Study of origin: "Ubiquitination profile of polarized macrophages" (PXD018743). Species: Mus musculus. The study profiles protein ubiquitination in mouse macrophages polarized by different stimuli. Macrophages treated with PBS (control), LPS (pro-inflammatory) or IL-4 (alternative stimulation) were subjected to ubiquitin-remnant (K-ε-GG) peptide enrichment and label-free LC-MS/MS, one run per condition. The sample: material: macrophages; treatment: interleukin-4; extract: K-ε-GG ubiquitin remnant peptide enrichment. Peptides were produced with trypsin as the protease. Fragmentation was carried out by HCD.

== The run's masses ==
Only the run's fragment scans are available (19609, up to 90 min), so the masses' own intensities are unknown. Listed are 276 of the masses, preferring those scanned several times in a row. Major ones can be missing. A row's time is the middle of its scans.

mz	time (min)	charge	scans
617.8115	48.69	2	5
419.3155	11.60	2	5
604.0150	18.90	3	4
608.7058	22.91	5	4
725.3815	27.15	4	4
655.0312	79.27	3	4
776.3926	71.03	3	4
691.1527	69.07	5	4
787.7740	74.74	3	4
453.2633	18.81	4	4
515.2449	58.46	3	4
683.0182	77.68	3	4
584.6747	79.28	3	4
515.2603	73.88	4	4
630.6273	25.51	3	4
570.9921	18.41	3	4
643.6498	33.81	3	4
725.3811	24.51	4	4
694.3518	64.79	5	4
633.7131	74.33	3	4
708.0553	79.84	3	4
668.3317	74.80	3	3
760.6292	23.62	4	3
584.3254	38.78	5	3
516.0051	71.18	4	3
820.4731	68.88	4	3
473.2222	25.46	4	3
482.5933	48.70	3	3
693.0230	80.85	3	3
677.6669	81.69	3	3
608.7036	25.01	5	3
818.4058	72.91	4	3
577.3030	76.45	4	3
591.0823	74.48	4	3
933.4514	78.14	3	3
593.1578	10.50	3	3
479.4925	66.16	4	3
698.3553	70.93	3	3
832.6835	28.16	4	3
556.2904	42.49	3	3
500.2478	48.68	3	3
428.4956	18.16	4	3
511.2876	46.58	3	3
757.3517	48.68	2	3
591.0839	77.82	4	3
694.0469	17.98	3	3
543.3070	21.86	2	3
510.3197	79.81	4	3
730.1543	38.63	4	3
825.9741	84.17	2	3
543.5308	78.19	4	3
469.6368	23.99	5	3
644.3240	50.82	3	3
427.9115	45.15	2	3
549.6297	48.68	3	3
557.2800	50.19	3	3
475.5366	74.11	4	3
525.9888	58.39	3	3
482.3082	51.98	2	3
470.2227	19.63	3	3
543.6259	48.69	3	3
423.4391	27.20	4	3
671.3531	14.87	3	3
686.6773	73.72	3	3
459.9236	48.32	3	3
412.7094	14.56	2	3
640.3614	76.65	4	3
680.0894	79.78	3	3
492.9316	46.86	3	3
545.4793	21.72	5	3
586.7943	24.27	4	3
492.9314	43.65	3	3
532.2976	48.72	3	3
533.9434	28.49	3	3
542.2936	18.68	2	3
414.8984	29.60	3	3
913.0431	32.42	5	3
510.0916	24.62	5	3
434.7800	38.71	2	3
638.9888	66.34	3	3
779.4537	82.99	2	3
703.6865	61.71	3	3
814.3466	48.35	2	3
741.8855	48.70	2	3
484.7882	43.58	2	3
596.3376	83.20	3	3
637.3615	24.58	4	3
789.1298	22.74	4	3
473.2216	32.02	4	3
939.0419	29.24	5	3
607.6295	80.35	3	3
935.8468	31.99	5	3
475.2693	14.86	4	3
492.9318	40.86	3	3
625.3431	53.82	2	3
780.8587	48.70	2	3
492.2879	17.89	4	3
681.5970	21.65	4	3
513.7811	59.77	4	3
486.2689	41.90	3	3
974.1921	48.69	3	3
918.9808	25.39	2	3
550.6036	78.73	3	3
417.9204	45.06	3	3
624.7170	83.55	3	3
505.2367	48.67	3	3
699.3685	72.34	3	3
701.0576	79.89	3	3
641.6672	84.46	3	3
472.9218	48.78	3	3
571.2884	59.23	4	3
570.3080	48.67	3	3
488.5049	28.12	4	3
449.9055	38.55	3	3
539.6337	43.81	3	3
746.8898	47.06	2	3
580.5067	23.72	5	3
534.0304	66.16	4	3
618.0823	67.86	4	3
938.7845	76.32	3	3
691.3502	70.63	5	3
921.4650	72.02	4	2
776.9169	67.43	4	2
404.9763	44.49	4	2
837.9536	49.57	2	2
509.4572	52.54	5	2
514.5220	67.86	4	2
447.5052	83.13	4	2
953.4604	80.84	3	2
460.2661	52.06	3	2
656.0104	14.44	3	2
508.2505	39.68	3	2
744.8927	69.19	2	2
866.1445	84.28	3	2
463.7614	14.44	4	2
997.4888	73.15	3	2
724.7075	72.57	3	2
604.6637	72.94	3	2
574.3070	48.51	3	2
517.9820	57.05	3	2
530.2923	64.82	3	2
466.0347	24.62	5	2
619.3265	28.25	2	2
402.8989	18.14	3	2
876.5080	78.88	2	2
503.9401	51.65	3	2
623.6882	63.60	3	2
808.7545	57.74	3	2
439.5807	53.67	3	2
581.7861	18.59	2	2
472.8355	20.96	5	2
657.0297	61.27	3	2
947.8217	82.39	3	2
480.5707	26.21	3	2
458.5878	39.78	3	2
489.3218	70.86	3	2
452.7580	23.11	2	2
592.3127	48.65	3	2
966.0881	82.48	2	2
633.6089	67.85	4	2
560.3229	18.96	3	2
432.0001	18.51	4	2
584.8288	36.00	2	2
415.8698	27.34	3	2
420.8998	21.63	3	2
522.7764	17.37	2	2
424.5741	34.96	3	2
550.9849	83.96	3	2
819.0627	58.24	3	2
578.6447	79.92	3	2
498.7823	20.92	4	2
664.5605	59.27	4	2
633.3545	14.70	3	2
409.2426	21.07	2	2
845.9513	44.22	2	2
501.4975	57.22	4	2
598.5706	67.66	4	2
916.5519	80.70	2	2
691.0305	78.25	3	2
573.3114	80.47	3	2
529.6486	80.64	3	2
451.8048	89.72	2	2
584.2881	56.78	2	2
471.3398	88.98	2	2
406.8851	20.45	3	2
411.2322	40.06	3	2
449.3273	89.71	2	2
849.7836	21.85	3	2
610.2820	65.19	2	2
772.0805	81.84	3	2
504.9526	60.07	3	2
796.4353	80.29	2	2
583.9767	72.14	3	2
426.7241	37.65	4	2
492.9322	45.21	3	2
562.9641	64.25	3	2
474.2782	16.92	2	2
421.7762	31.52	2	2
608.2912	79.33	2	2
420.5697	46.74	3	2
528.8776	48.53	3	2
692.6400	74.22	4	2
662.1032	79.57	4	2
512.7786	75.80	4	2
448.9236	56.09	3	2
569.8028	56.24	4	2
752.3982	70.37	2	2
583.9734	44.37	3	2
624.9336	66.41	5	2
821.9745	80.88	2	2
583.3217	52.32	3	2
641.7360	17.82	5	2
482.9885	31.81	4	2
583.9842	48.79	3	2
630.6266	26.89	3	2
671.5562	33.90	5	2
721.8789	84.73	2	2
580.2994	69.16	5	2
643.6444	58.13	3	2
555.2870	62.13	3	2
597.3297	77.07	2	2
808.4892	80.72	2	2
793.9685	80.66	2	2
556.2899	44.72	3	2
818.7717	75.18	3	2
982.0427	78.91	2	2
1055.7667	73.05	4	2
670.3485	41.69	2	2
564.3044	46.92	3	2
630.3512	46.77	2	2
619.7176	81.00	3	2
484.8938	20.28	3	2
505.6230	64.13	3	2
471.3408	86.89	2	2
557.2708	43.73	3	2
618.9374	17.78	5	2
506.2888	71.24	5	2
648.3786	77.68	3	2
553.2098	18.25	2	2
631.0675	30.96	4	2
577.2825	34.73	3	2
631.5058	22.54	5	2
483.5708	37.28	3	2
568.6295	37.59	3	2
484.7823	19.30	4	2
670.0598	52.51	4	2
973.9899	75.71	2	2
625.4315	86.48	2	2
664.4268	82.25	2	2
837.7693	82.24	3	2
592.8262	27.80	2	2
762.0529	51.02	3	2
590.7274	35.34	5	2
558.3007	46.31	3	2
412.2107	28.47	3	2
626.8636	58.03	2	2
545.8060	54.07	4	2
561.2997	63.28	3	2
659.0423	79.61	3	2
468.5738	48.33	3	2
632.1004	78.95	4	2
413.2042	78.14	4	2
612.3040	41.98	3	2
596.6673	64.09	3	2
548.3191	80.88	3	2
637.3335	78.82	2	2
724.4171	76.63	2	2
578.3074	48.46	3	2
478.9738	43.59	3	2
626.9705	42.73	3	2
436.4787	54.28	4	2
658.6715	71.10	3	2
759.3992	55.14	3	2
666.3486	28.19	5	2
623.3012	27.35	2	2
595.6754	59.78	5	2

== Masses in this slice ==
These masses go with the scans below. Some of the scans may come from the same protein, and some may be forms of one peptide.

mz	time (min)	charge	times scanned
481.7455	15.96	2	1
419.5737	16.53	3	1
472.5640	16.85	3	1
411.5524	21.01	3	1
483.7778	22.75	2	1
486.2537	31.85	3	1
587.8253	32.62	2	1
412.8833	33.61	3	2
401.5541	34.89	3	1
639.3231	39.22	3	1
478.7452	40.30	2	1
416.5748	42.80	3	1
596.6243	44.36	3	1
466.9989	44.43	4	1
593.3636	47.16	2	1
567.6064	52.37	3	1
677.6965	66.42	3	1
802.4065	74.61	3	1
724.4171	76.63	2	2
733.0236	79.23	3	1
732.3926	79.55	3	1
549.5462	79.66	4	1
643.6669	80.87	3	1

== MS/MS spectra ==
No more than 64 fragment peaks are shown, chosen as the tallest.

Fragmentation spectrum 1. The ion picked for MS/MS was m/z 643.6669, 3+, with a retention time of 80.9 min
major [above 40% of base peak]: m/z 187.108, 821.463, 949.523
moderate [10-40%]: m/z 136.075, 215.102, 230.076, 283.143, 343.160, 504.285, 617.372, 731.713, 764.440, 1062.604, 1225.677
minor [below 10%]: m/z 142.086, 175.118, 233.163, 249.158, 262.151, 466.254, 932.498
Peak labels: Y immonium = 136.08 | y1+ = 175.12 | a2+ = 187.11 | b2+ = 215.10 | int DN = 230.08 | y2+ = 262.15 | int DNL = 343.16 | y7-H2O++ = 466.25 | y3+ = 504.29 | y4+ = 617.37 | y5+ = 764.44 | y6+ = 821.46 | y7-NH3+ = 932.50 | y7+ = 949.52 | y8+ = 1062.60 | y9+ = 1225.68
Match: DVDNLFYLQGFLK[+114.0429]SR [firm, 99%]
Source protein: DENN domain-containing protein 4B (Dennd4b, Q3U1Y4)

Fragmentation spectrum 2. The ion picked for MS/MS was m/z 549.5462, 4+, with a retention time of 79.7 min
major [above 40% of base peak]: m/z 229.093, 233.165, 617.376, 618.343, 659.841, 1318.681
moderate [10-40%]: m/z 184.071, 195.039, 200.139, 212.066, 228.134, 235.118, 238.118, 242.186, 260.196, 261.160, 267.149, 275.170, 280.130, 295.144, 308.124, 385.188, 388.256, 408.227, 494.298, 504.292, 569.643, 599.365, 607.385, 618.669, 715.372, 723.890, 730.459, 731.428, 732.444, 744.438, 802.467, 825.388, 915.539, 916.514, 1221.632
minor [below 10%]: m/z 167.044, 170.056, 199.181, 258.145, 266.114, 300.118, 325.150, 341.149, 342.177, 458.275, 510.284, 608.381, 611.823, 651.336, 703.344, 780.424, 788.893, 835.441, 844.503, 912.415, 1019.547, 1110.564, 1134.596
Peak labels: b2-NH3+ = 212.07 | b2+ = 229.09 | y2-H2O+ = 242.19 | y2+ = 260.20 | int PSD = 300.12 | b3-NH3+ = 325.15 | b3+ = 342.18 | int IFF = 408.23 | y4+ = 494.30 | y8++ = 510.28 | y14+++ = 569.64 | y5+ = 607.39 | y15+++ = 618.67 | y11-NH3++ = 651.34 | y11++ = 659.84 | y12-NH3++ = 715.37 | y12++ = 723.89 | y6+ = 744.44 | y13++ = 780.42 | y9+ = 1134.60 | y10+ = 1221.63 | y11+ = 1318.68
Match: NNIFFIKPSDFQHLSFLK [firm, 99%]
Source protein: Toll-like receptor 7 (Tlr7, P58681)
Apparently also in the isolation window: HPIGVLLNAITELQK/3 at m/z 549.33, with b2+ = 235.12 | y2+ = 275.17 | y3+ = 388.26 | b5+ = 504.29 | b6+ = 617.38 | y5+ = 618.34 | b7+ = 730.46 | y6+ = 731.43 | y7+ = 802.47 | b8+ = 844.50 | b9+ = 915.54 | y8+ = 916.51

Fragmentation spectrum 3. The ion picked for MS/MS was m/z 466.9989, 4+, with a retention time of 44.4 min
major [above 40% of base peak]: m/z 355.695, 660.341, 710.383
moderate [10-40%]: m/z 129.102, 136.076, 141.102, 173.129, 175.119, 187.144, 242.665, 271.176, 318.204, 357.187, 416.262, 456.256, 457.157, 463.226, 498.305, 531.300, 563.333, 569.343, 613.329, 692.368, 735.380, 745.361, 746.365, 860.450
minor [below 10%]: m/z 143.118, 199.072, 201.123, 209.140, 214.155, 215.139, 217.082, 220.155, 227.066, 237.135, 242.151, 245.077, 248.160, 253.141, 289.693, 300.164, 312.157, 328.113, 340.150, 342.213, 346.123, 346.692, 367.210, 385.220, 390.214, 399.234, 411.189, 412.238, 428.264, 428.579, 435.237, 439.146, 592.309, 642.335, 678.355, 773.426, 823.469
Peak labels: y1-H2O+ = 129.10 | y2+ = 248.16 | int EDT-H2O = 328.11 | int EDT = 346.12 | y6-H2O++ = 346.69 | y6++ = 355.70 | b3+ = 357.19 | y3-H2O+ = 367.21 | y3+ = 385.22 | int GK[+114.0429]V = 399.23 | y7++ = 412.24 | a4+ = 428.26 | b4+ = 456.26 | int PDLH = 463.23 | y4+ = 498.31 | b5+ = 569.34 | y5+ = 613.33 | y6-H2O+ = 692.37 | y6+ = 710.38 | y7+ = 823.47
Match: GGK[+114.0429]VLQEDTLPDLHTK [firm, 99%]
Source protein: Basigin (Bsg, P18572)

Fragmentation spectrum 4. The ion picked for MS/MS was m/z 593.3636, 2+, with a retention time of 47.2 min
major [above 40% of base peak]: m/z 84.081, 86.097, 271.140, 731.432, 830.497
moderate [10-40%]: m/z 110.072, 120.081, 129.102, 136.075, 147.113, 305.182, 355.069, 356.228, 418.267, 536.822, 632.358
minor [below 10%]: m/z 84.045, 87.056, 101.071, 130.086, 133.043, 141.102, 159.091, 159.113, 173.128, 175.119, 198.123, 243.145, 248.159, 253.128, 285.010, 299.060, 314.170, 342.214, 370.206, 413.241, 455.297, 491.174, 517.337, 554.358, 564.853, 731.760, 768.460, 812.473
Peak labels: K-NH3 immonium = 84.08 | L/I immonium = 86.10 | y1-H2O+ = 129.10 | y1-NH3+ = 130.09 | y1+ = 147.11 | y2+ = 248.16 | y3+ = 305.18 | int VVD = 314.17 | int K[+114.0429]V = 342.21 | b2+ = 356.23 | int VVDV = 413.24 | y4+ = 418.27 | b3+ = 455.30 | y5+ = 517.34 | y9++ = 536.82 | b4+ = 554.36 | y6+ = 632.36 | y7+ = 731.43 | b6+ = 768.46 | y8+ = 830.50
Match: LK[+114.0429]VVDVIGTK [firm, 99%]
Source protein: cAMP-dependent protein kinase type II-beta regulatory subunit (Prkar2b, P31324)

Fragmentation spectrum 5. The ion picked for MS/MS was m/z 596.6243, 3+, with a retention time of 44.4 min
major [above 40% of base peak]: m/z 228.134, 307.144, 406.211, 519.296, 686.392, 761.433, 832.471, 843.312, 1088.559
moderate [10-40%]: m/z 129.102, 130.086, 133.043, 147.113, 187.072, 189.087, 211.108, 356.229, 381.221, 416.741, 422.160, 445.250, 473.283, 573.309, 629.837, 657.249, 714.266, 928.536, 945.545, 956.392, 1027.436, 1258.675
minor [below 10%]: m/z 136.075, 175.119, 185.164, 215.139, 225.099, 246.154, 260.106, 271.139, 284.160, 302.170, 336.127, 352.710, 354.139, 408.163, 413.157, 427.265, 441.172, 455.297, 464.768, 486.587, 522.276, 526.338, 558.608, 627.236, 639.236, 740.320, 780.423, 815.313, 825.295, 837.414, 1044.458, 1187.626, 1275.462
Peak labels: y1-H2O+ = 129.10 | y1-NH3+ = 130.09 | C(cam) immonium = 133.04 | y1+ = 147.11 | int EG = 187.07 | a2+ = 189.09 | int HS = 225.10 | int VC[+57.0215] = 260.11 | y2+ = 307.14 | b3-H2O+ = 336.13 | b3+ = 354.14 | int K[+114.0429]L = 356.23 | y5++ = 381.22 | y3+ = 406.21 | b8-H2O++ = 413.16 | y6++ = 416.74 | b8++ = 422.16 | int LAK[+114.0429] = 427.27 | b4+ = 441.17 | int K[+114.0429]LV = 455.30 | y7-NH3++ = 464.77 | y7++ = 473.28 | y4+ = 519.30 | int AK[+114.0429]LV = 526.34 | b6-H2O+ = 639.24 | b6+ = 657.25 | b7+ = 714.27 | y5+ = 761.43 | a8+ = 815.31 | b8-H2O+ = 825.30 | y6+ = 832.47 | b8+ = 843.31 | y7-NH3+ = 928.54 | y7+ = 945.55 | b9+ = 956.39 | b10+ = 1027.44
Match: SEHSSEGELAK[+114.0429]LVC[+57.0215]K [firm, 99%]
Source protein: Basigin (Bsg, P18572)

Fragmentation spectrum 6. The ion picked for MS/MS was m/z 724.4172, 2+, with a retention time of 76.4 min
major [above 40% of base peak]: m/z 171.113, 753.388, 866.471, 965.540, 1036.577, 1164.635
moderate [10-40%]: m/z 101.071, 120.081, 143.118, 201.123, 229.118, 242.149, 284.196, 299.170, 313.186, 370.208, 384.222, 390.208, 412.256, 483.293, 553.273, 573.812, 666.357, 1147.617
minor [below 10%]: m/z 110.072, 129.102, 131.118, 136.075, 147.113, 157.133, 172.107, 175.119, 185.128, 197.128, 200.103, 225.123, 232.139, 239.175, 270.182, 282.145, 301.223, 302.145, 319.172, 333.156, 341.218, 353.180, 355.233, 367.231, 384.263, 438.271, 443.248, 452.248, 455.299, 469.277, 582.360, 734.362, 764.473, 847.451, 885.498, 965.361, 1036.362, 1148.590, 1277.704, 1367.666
Peak labels: no ion series assigned
Match: no peptide assigned

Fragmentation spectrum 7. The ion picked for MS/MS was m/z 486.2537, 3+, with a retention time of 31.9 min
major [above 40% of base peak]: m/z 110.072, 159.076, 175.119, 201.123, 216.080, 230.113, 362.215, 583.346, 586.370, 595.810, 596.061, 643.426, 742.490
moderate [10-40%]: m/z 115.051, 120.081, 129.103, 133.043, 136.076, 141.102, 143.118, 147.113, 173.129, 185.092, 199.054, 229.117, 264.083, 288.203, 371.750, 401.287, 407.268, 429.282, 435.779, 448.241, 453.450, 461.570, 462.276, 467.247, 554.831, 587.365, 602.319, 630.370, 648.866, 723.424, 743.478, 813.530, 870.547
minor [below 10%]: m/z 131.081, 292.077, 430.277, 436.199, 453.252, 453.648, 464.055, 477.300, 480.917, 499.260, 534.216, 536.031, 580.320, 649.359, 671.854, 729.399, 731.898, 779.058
Peak labels: H immonium = 110.07 | a1+ = 133.04 | y1+ = 175.12 | a2+ = 264.08 | b2+ = 292.08 | y7++ = 362.22 | y4+ = 430.28 | b6++ = 436.20 | y9++ = 462.28 | b3+ = 534.22 | int K[+114.0429]TVH = 580.32 | y10++ = 583.35 | y6+ = 586.37 | y11++ = 648.87 | y7+ = 723.42
Match: C[+57.0215]MK[+114.0429]TVHVGGVVR [firm, 99%]
Source protein: Ribosome biogenesis protein BOP1 (Bop1, P97452)

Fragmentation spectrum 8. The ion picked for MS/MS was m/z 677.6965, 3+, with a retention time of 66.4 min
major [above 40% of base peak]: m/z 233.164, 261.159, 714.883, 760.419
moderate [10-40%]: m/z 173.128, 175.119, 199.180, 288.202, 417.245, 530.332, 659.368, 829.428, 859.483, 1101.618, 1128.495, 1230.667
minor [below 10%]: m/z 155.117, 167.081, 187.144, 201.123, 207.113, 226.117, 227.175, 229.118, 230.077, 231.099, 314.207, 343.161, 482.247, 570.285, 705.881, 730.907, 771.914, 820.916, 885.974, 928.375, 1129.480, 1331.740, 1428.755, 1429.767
Peak labels: int VT-CO = 173.13 | y1+ = 175.12 | int LI-CO = 199.18 | int VT = 201.12 | int LI = 227.18 | int ID = 229.12 | int DN = 230.08 | int TE = 231.10 | a2+ = 233.16 | b2+ = 261.16 | y2+ = 288.20 | int IDN = 343.16 | y3+ = 417.25 | y4+ = 530.33 | int PTEK[+114.0429] = 570.29 | y5+ = 659.37 | y11-H2O++ = 705.88 | y11++ = 714.88 | y6+ = 760.42 | y12++ = 771.91 | y13-NH3++ = 820.92 | y13++ = 829.43 | y7+ = 859.48 | y14++ = 885.97 | y8+ = 1101.62 | y9+ = 1230.67 | y10+ = 1331.74 | y11+ = 1428.76 | y11+ isotope = 1429.77
Match: FLIDNPTEK[+114.0429]VTEIELR [firm, 99%]
Source protein: Cleavage and polyadenylation specificity factor subunit 2 (Cpsf2, O35218)

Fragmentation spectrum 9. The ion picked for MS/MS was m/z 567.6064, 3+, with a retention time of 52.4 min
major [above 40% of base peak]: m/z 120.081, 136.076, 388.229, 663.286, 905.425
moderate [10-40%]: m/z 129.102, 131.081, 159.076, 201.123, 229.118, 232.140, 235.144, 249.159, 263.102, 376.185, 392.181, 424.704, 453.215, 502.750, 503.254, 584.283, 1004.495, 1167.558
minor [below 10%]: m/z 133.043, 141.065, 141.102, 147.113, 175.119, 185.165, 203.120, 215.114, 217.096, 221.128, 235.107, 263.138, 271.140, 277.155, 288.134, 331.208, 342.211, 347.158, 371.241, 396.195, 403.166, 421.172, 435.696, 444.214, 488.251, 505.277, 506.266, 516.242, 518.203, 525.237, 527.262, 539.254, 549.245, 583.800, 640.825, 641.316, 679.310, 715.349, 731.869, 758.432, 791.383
Peak labels: F immonium = 120.08 | a2+ = 131.08 | C(cam) immonium = 133.04 | Y immonium = 136.08 | b2-H2O+ = 141.07 | b2+ = 159.08 | y1+ = 175.12 | int DI-CO = 201.12 | y2-NH3+ = 215.11 | int DI = 229.12 | y2+ = 232.14 | int FD-CO = 235.11 | int YV-CO = 235.14 | int IY-CO = 249.16 | int FD = 263.10 | int YV = 263.14 | int IY = 277.16 | b3-H2O+ = 288.13 | y3+ = 331.21 | int VK[+114.0429] = 342.21 | int FDI = 376.19 | y4+ = 388.23 | int DIY = 392.18 | b4-H2O+ = 403.17 | b4+ = 421.17 | y7-H2O++ = 444.21 | y7++ = 453.22 | y8++ = 502.75 | y5+ = 503.25 | int YVK[+114.0429] = 505.28 | b5-H2O+ = 516.24 | int K[+114.0429]C[+57.0215]D = 518.20 | y9++ = 584.28 | y10++ = 640.83 | y6+ = 663.29 | b6-H2O+ = 679.31 | y7+ = 905.43 | y8+ = 1004.50 | y9+ = 1167.56
Match: GTFDIYVK[+114.0429]C[+57.0215]DGVGR [firm, 99%]
Source protein: cAMP-dependent protein kinase type II-beta regulatory subunit (Prkar2b, P31324)

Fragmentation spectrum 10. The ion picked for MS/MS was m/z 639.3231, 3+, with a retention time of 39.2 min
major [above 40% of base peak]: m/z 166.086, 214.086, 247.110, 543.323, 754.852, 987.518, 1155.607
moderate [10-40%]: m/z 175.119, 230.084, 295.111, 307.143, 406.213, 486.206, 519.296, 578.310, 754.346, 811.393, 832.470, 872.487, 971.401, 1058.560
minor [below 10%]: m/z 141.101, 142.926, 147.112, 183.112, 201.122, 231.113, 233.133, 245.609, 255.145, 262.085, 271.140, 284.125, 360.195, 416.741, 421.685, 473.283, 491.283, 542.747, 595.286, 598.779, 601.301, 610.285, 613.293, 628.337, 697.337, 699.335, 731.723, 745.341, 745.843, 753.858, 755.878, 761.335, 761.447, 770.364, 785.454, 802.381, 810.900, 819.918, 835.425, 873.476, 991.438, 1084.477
Relative to scan 5, the neutral mass is about 128.10 Da heavier. Shared peaks include that scan's y1+, y2+, y3+, y4+, y6+, y6++ and y7++. Moved by the same mass, divided by the ion's charge: scan 5's b8+ to 971.40 (b9+ here), b8++ to 486.21 (b9++ here), b9+ to 1084.48 (b10+ here).
Peak labels: y1+ = 147.11 | y2+ = 307.14 | y3+ = 406.21 | y6++ = 416.74 | b8++ = 421.69 | y7++ = 473.28 | b9++ = 486.21 | y4+ = 519.30 | b10++ = 542.75 | b12++ = 699.34 | b13++ = 755.88 | y6+ = 832.47 | b9+ = 971.40 | b10+ = 1084.48
Match: KSEHSSEGELAK[+114.0429]LVC[+57.0215]K [firm, 99%]
Source protein: Basigin (Bsg, P18572)

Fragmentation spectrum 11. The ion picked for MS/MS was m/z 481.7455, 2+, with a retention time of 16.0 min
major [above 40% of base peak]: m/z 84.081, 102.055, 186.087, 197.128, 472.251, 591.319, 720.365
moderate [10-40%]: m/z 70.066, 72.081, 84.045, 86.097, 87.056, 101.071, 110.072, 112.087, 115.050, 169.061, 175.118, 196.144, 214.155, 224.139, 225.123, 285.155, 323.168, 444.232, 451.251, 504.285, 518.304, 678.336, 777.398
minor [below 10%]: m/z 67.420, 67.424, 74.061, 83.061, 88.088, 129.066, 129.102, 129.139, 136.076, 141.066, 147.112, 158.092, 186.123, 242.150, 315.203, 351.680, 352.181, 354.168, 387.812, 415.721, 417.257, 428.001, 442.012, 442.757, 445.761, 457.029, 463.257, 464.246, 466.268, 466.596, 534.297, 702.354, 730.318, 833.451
Peak labels: V immonium = 72.08 | T immonium = 74.06 | N immonium = 87.06 | R-NH3 immonium = 112.09 | a2+ = 158.09 | b2-NH3+ = 169.06 | y1+ = 175.12 | b2+ = 186.09 | b3+ = 285.16 | y2+ = 417.26 | y3+ = 518.30 | y4+ = 678.34 | y5+ = 777.40
Match: ANVC[+57.0215]TK[+114.0429]R [good, 85%]
Source protein: Toll-like receptor 7 (Tlr7, P58681)

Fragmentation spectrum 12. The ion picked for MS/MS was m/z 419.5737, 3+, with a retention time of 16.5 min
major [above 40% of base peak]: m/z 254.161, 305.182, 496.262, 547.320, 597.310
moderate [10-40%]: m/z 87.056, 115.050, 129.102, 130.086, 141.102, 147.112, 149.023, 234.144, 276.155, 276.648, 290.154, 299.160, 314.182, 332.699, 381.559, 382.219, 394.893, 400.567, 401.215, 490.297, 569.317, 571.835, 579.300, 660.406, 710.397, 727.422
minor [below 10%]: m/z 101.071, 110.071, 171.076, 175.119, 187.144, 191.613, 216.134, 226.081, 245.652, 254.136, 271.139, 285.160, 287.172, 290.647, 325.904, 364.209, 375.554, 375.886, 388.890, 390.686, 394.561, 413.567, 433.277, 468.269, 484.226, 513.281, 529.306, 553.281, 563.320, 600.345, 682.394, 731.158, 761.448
Peak labels: N immonium = 87.06 | Q immonium = 101.07 | y1-H2O+ = 129.10 | y1-NH3+ = 130.09 | y1+ = 147.11 | b3++ = 191.61 | y2-H2O+ = 216.13 | y2+ = 234.14 | b2+ = 254.16 | y3-H2O+ = 287.17 | b5-H2O++ = 290.15 | b5-NH3++ = 290.65 | b5++ = 299.16 | y3+ = 305.18 | int K[+114.0429]A = 314.18 | b3-H2O+ = 364.21 | b3+ = 382.22 | int K[+114.0429]AS = 401.22 | precursor-H2O+++ = 413.57 | a4+ = 468.27 | b4+ = 496.26 | y4-H2O+ = 529.31 | y4+ = 547.32 | a5+ = 569.32 | b5-H2O+ = 579.30 | b5+ = 597.31 | y5+ = 660.41 | a6+ = 682.39 | b6+ = 710.40 | y6+ = 761.45
Match: RPQNTLK[+114.0429]ASK [firm, 99%]
Source protein: Diacylglycerol kinase zeta (Dgkz, Q80UP3)

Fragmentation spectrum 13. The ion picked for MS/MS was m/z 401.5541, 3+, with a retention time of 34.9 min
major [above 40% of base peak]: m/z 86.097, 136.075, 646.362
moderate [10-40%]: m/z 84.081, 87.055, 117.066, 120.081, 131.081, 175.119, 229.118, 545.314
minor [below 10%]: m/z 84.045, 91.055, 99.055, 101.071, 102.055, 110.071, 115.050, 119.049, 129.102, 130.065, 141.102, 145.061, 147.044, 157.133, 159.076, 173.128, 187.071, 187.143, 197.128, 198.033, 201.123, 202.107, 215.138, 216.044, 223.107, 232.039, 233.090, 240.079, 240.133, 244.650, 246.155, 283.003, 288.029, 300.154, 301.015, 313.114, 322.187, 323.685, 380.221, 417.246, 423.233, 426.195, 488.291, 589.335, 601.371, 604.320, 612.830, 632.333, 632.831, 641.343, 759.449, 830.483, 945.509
Peak labels: L/I immonium = 86.10 | a2+ = 117.07 | int TG-CO = 131.08 | b2+ = 145.06 | int TG = 159.08 | int SI-CO = 173.13 | y1+ = 175.12 | int DA = 187.07 | int IT-CO = 187.14 | int IT-H2O = 197.13 | int SI = 201.12 | int IT = 215.14 | int ID = 229.12 | b3-H2O+ = 240.13 | y3++ = 244.65 | y2+ = 246.16 | int IDA = 300.15 | y5++ = 323.69 | b5-H2O+ = 426.20 | y3+ = 488.29 | y4+ = 545.31 | y5+ = 646.36 | y6+ = 759.45 | y7+ = 830.48 | y8+ = 945.51
Match: GSIDAITGK[+114.0429]AR [firm, 99%]
Source protein: Plexin-D1 (Plxnd1, Q3UH93)

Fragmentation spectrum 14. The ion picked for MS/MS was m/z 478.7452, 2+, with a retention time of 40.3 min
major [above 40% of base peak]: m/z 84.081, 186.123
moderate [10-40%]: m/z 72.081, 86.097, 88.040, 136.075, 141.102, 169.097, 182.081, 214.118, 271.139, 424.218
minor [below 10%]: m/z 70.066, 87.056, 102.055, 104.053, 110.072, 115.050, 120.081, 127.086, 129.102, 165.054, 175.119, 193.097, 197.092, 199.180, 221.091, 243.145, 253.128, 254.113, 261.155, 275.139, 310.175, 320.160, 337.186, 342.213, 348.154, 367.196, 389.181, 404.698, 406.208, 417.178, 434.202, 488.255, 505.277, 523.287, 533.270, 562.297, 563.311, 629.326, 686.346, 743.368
Peak labels: V immonium = 72.08 | a1+ = 87.06 | Y immonium = 136.08 | y1+ = 182.08 | a2+ = 186.12 | int GY-CO = 193.10 | b2-NH3+ = 197.09 | b2+ = 214.12 | int GY = 221.09 | a3+ = 243.15 | b3-H2O+ = 253.13 | b3-NH3+ = 254.11 | b3+ = 271.14 | int VGY = 320.16 | int VK[+114.0429] = 342.21 | y2-H2O+ = 406.21 | b4-NH3+ = 417.18 | y2+ = 424.22 | b4+ = 434.20 | y3-H2O+ = 505.28 | y3+ = 523.29 | b5+ = 533.27 | int GYVK[+114.0429] = 562.30 | y4+ = 686.35 | y5+ = 743.37
Match: NVGYVK[+114.0429]Y [firm, 99%]
Source protein: RNA-binding protein 45 (Rbm45, Q8BHN5)

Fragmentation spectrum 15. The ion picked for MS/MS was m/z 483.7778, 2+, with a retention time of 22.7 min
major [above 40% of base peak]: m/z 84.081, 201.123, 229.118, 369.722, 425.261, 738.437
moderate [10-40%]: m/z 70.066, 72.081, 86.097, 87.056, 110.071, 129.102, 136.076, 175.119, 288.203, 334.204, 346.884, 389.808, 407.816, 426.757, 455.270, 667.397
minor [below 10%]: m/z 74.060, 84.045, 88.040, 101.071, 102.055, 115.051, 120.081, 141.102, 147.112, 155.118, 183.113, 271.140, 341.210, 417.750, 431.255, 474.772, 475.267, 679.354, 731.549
Peak labels: L/I immonium = 86.10 | a1+ = 88.04 | H immonium = 110.07 | y1+ = 175.12 | a2+ = 201.12 | b2+ = 229.12 | y2+ = 288.20 | y4++ = 334.20 | y5++ = 369.72 | y6-NH3++ = 417.75 | y3+ = 425.26 | precursor-H2O++ = 474.77 | precursor-NH3++ = 475.27 | y4+ = 667.40 | b5+ = 679.35 | y5+ = 738.44
Match: DLAK[+114.0429]HIR [good, 85%]
Source protein: Diacylglycerol kinase zeta (Dgkz, Q80UP3)

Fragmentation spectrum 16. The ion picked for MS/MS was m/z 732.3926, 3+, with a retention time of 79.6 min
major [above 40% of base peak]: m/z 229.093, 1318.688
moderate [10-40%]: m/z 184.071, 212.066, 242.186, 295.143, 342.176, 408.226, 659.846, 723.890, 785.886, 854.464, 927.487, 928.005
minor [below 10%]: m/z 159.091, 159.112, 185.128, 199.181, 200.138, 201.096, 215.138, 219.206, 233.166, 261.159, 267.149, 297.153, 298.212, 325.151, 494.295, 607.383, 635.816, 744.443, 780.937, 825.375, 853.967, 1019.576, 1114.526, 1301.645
Same neutral mass as scan 2, at another charge and at about the same time. Recurring here: that scan's b2+, b3+, y4+, y5+, y6+, y11+, y11++ and y12++.
Peak labels: a2+ = 201.10 | b2-NH3+ = 212.07 | b2+ = 229.09 | int IF-CO = 233.17 | y2-H2O+ = 242.19 | int IF = 261.16 | int FF-CO = 267.15 | int FF = 295.14 | b3-NH3+ = 325.15 | b3+ = 342.18 | int IFF = 408.23 | y4+ = 494.30 | y5+ = 607.38 | y11++ = 659.85 | y12++ = 723.89 | y6+ = 744.44 | b13-H2O++ = 785.89 | y14++ = 853.97 | y14++ isotope = 854.46 | y15++ = 927.49 | y8+ = 1019.58 | y11-NH3+ = 1301.65 | y11+ = 1318.69
Match: NNIFFIKPSDFQHLSFLK [firm, 99%]
Source protein: Toll-like receptor 7 (Tlr7, P58681)

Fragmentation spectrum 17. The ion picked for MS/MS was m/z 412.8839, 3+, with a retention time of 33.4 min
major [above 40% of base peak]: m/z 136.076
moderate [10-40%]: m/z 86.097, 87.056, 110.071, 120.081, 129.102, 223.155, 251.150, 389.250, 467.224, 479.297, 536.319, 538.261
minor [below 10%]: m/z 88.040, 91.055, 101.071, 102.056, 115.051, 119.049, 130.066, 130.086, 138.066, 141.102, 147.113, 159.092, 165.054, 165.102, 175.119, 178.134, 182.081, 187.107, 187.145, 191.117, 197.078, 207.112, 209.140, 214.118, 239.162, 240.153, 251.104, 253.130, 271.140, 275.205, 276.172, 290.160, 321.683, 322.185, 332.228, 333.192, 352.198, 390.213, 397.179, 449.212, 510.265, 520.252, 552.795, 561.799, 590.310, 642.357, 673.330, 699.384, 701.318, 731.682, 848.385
Peak labels: L/I immonium = 86.10 | D immonium = 88.04 | H immonium = 110.07 | F immonium = 120.08 | y1-H2O+ = 129.10 | y1-NH3+ = 130.09 | Y immonium = 136.08 | y1+ = 147.11 | a2+ = 223.16 | b2+ = 251.15 | b3+ = 352.20 | y2+ = 389.25 | int FK[+114.0429] = 390.21 | b4-H2O+ = 449.21 | b4+ = 467.22 | a5+ = 510.27 | b5-H2O+ = 520.25 | y3+ = 536.32 | b5+ = 538.26 | a6+ = 673.33 | y4+ = 699.38 | b6+ = 701.32 | b7+ = 848.39
Match: HLTDAYFK[+114.0429]K [firm, 99%]
Source protein: Large ribosomal subunit protein eL6 (Rpl6, P47911)

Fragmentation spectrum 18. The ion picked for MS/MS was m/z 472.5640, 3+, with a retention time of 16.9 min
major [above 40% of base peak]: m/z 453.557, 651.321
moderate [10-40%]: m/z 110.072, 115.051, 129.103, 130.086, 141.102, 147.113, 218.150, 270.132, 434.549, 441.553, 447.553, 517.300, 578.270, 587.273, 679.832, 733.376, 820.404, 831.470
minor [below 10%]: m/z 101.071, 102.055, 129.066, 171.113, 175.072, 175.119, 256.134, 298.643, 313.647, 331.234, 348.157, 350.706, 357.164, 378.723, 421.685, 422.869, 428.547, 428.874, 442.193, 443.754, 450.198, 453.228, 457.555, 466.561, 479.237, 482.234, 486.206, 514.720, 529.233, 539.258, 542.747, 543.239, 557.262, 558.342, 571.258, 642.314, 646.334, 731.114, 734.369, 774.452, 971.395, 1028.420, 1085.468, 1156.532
Peak labels: E immonium = 102.06 | H immonium = 110.07 | y1-H2O+ = 129.10 | y1-NH3+ = 130.09 | y1+ = 147.11 | y2+ = 218.15 | b4++ = 298.64 | y3+ = 331.23 | b3-NH3+ = 442.19 | b7++ = 450.20 | precursor-H2O+++ = 466.56 | y9++ = 479.24 | y5+ = 517.30 | b4-H2O+ = 578.27 | y11++ = 587.27 | y6+ = 646.33 | y7+ = 733.38 | y8+ = 820.40
Match: K[+114.0429]SEHSSEGELAK [firm, 99%]
Source protein: Basigin (Bsg, P18572)

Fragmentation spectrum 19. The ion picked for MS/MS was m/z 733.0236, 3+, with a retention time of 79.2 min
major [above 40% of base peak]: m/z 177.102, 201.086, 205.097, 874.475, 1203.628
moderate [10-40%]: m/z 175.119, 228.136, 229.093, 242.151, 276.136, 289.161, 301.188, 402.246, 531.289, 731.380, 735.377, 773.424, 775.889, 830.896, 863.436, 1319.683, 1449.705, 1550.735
Peak labels: y1+ = 175.12 | a2+ = 177.10 | int AE = 201.09 | b2+ = 205.10 | int LN = 228.14 | int LQ = 242.15 | b3+ = 276.14 | y2+ = 289.16 | y3+ = 402.25 | y4+ = 531.29 | y5+ = 773.42 | y12++ = 775.89 | y13-H2O++ = 830.90 | y6+ = 874.48 | y9+ = 1203.63 | y11+ = 1449.71 | y12+ = 1550.74
Match: GFAELQTDMTDLTK[+114.0429]ELNR via the M+1 peak [firm, 98%]
Source protein: Plexin-D1 (Plxnd1, Q3UH93)

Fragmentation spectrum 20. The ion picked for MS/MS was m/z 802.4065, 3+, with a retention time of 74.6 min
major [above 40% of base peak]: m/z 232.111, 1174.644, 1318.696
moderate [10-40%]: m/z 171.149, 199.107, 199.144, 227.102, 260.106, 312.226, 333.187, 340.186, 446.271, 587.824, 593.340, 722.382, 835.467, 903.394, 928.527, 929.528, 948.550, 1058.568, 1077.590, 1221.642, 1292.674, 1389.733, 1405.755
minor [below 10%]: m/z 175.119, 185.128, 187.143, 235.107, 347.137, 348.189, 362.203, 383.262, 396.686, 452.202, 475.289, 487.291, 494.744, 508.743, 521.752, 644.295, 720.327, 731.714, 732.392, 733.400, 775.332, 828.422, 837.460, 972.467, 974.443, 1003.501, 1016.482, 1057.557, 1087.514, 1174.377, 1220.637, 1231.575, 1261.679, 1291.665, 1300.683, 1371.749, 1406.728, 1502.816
Peak labels: y1+ = 175.12 | int LA = 185.13 | int PE-CO = 199.11 | int PE = 227.10 | a2+ = 232.11 | b2+ = 260.11 | y3+ = 333.19 | int PEL = 340.19 | b3+ = 347.14 | y4+ = 446.27 | b7++ = 452.20 | b8++ = 508.74 | y10++ = 587.82 | y5+ = 593.34 | b13-H2O++ = 720.33 | y6+ = 722.38 | b6+ = 775.33 | y7+ = 835.47 | b7+ = 903.39 | y8+ = 948.55 | b8+ = 1016.48 | y9+ = 1077.59 | b9+ = 1087.51 | y10+ = 1174.64 | b11+ = 1231.58 | y11+ = 1261.68 | y12-H2O+ = 1300.68 | y12+ = 1318.70 | y13+ = 1389.73 | y14+ = 1502.82
Match: C[+57.0215]VSK[+114.0429]DAQLAGSPELLEFLGTR [firm, 99%]
Source protein: HCLS1-binding protein 3 (Hs1bp3, Q3TC93)

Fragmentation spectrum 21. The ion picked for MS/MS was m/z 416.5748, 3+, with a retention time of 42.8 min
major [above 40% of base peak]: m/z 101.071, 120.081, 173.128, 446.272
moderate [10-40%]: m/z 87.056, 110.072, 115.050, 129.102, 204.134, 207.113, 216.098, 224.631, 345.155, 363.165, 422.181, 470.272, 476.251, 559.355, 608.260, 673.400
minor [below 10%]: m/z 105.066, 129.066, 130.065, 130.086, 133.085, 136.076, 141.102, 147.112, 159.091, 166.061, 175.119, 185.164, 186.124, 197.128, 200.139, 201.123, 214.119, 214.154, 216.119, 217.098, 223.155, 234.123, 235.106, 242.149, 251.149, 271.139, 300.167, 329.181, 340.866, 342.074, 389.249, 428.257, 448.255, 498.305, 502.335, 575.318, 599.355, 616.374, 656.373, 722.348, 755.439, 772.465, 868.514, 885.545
Peak labels: N immonium = 87.06 | Q immonium = 101.07 | F immonium = 120.08 | y1-H2O+ = 129.10 | y1-NH3+ = 130.09 | y1+ = 147.11 | y2-H2O+ = 186.12 | y2+ = 204.13 | a2+ = 207.11 | int VN = 214.12 | int QI-CO = 214.15 | int SQ = 216.10 | b2-H2O+ = 217.10 | b2+ = 235.11 | int QI = 242.15 | int K[+114.0429]G = 300.17 | int SQI = 329.18 | b3-H2O+ = 345.16 | b3+ = 363.17 | y3+ = 446.27 | a4+ = 448.26 | int NLK[+114.0429] = 470.27 | b4+ = 476.25 | y4+ = 559.36 | b5+ = 575.32 | y5-NH3+ = 656.37 | y5+ = 673.40 | y6-NH3+ = 755.44 | y6+ = 772.47 | y7+ = 885.55
Match: FSQIVNLK[+114.0429]GK [firm, 99%]
Source protein: Cleavage and polyadenylation specificity factor subunit 2 (Cpsf2, O35218)

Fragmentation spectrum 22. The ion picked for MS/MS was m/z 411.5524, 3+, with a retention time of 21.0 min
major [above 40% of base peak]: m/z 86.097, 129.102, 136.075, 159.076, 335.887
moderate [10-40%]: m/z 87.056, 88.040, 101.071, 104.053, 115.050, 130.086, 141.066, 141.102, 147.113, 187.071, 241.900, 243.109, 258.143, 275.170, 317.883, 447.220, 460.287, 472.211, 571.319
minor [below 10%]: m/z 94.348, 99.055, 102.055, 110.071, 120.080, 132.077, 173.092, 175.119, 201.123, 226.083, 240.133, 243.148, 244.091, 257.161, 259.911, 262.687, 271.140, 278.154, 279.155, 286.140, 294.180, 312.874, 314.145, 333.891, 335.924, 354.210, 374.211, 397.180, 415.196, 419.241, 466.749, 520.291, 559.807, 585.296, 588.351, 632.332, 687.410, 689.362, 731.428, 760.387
Peak labels: a1+ = 87.06 | Q immonium = 101.07 | M immonium = 104.05 | y1-H2O+ = 129.10 | y1-NH3+ = 130.09 | y1+ = 147.11 | y2-NH3+ = 201.12 | b2-NH3+ = 226.08 | b2+ = 243.11 | b3+ = 314.15 | b4-H2O+ = 397.18 | b4+ = 415.20 | y3+ = 460.29 | y9++ = 559.81 | y4-NH3+ = 571.32 | y4+ = 588.35 | y5+ = 687.41
Match: NQATMVQK[+114.0429]AK [firm, 99%]
Source protein: Diacylglycerol kinase zeta (Dgkz, Q80UP3)

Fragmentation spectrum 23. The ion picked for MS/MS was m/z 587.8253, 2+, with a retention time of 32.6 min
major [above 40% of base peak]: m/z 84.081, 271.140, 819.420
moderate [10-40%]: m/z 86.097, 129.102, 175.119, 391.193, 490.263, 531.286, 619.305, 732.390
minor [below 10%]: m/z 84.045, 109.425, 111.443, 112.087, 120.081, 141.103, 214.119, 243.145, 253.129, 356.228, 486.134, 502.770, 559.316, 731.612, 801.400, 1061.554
Peak labels: E-H2O immonium = 84.05 | L/I immonium = 86.10 | R-NH3 immonium = 112.09 | y1+ = 175.12 | b2+ = 356.23 | y3+ = 391.19 | y4+ = 490.26 | y8++ = 531.29 | y5+ = 619.31 | y6+ = 732.39 | y7-H2O+ = 801.40 | y7+ = 819.42 | y8+ = 1061.55
Match: LK[+114.0429]SLEVSER [firm, 99%]
Source protein: cAMP-dependent protein kinase type II-beta regulatory subunit (Prkar2b, P31324)

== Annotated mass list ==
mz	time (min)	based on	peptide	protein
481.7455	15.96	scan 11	ANVC[+57.0215]TK[+114.0429]R	Tlr7
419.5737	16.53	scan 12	RPQNTLK[+114.0429]ASK	Dgkz
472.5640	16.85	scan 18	K[+114.0429]SEHSSEGELAK	Bsg
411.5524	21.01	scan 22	NQATMVQK[+114.0429]AK	Dgkz
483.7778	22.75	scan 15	DLAK[+114.0429]HIR	Dgkz
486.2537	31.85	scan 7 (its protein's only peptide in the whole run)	C[+57.0215]MK[+114.0429]TVHVGGVVR	Bop1 (rests on one peptide)
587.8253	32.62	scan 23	LK[+114.0429]SLEVSER	Prkar2b
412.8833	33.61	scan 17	HLTDAYFK[+114.0429]K	Rpl6
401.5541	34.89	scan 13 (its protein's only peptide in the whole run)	GSIDAITGK[+114.0429]AR	Plxnd1 (rests on one peptide)
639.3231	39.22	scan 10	KSEHSSEGELAK[+114.0429]LVC[+57.0215]K	Bsg
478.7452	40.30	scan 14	NVGYVK[+114.0429]Y	Rbm45
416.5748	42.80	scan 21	FSQIVNLK[+114.0429]GK	Cpsf2
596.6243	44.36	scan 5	SEHSSEGELAK[+114.0429]LVC[+57.0215]K	Bsg
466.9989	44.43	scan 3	GGK[+114.0429]VLQEDTLPDLHTK	Bsg
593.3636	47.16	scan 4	LK[+114.0429]VVDVIGTK	Prkar2b
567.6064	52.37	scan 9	GTFDIYVK[+114.0429]C[+57.0215]DGVGR	Prkar2b
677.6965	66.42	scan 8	FLIDNPTEK[+114.0429]VTEIELR	Cpsf2
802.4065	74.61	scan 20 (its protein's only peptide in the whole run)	C[+57.0215]VSK[+114.0429]DAQLAGSPELLEFLGTR	Hs1bp3 (rests on one peptide)
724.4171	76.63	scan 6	unknown	-
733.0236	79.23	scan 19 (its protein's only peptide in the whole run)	GFAELQTDMTDLTK[+114.0429]ELNR via the M+1 peak	Plxnd1 (rests on one peptide)
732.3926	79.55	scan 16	NNIFFIKPSDFQHLSFLK	Tlr7
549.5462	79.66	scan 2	NNIFFIKPSDFQHLSFLK	Tlr7
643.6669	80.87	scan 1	DVDNLFYLQGFLK[+114.0429]SR	Dennd4b

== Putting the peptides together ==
- Scans 2, 11 and 16: 2 peptides of Toll-like receptor 7 (Tlr7, P58681). These scans cover residues 109-115 and 504-521 of its 1050 residues.
- Scans 3, 5, 10 and 18: 4 peptides of Basigin (Bsg, P18572). These scans cover residues 174-189 and 228-243 of its 389 residues.
- Scans 4, 9 and 23: 3 peptides of cAMP-dependent protein kinase type II-beta regulatory subunit (Prkar2b, P31324). These scans cover residues 195-208 and 275-293 of its 416 residues.
- Scans 8 and 21: 2 peptides of Cleavage and polyadenylation specificity factor subunit 2 (Cpsf2, O35218). These scans cover residues 131-140 and 367-382 of its 782 residues.
- Scans 12, 15 and 22: 3 peptides of Diacylglycerol kinase zeta (Dgkz, Q80UP3). These scans cover residues 251-260, 500-506 and 618-627 of its 929 residues.
- Scans 13 and 19: 2 peptides of Plexin-D1 (Plxnd1, Q3UH93). These scans cover residues 1325-1342 and 1528-1538 of its 1925 residues.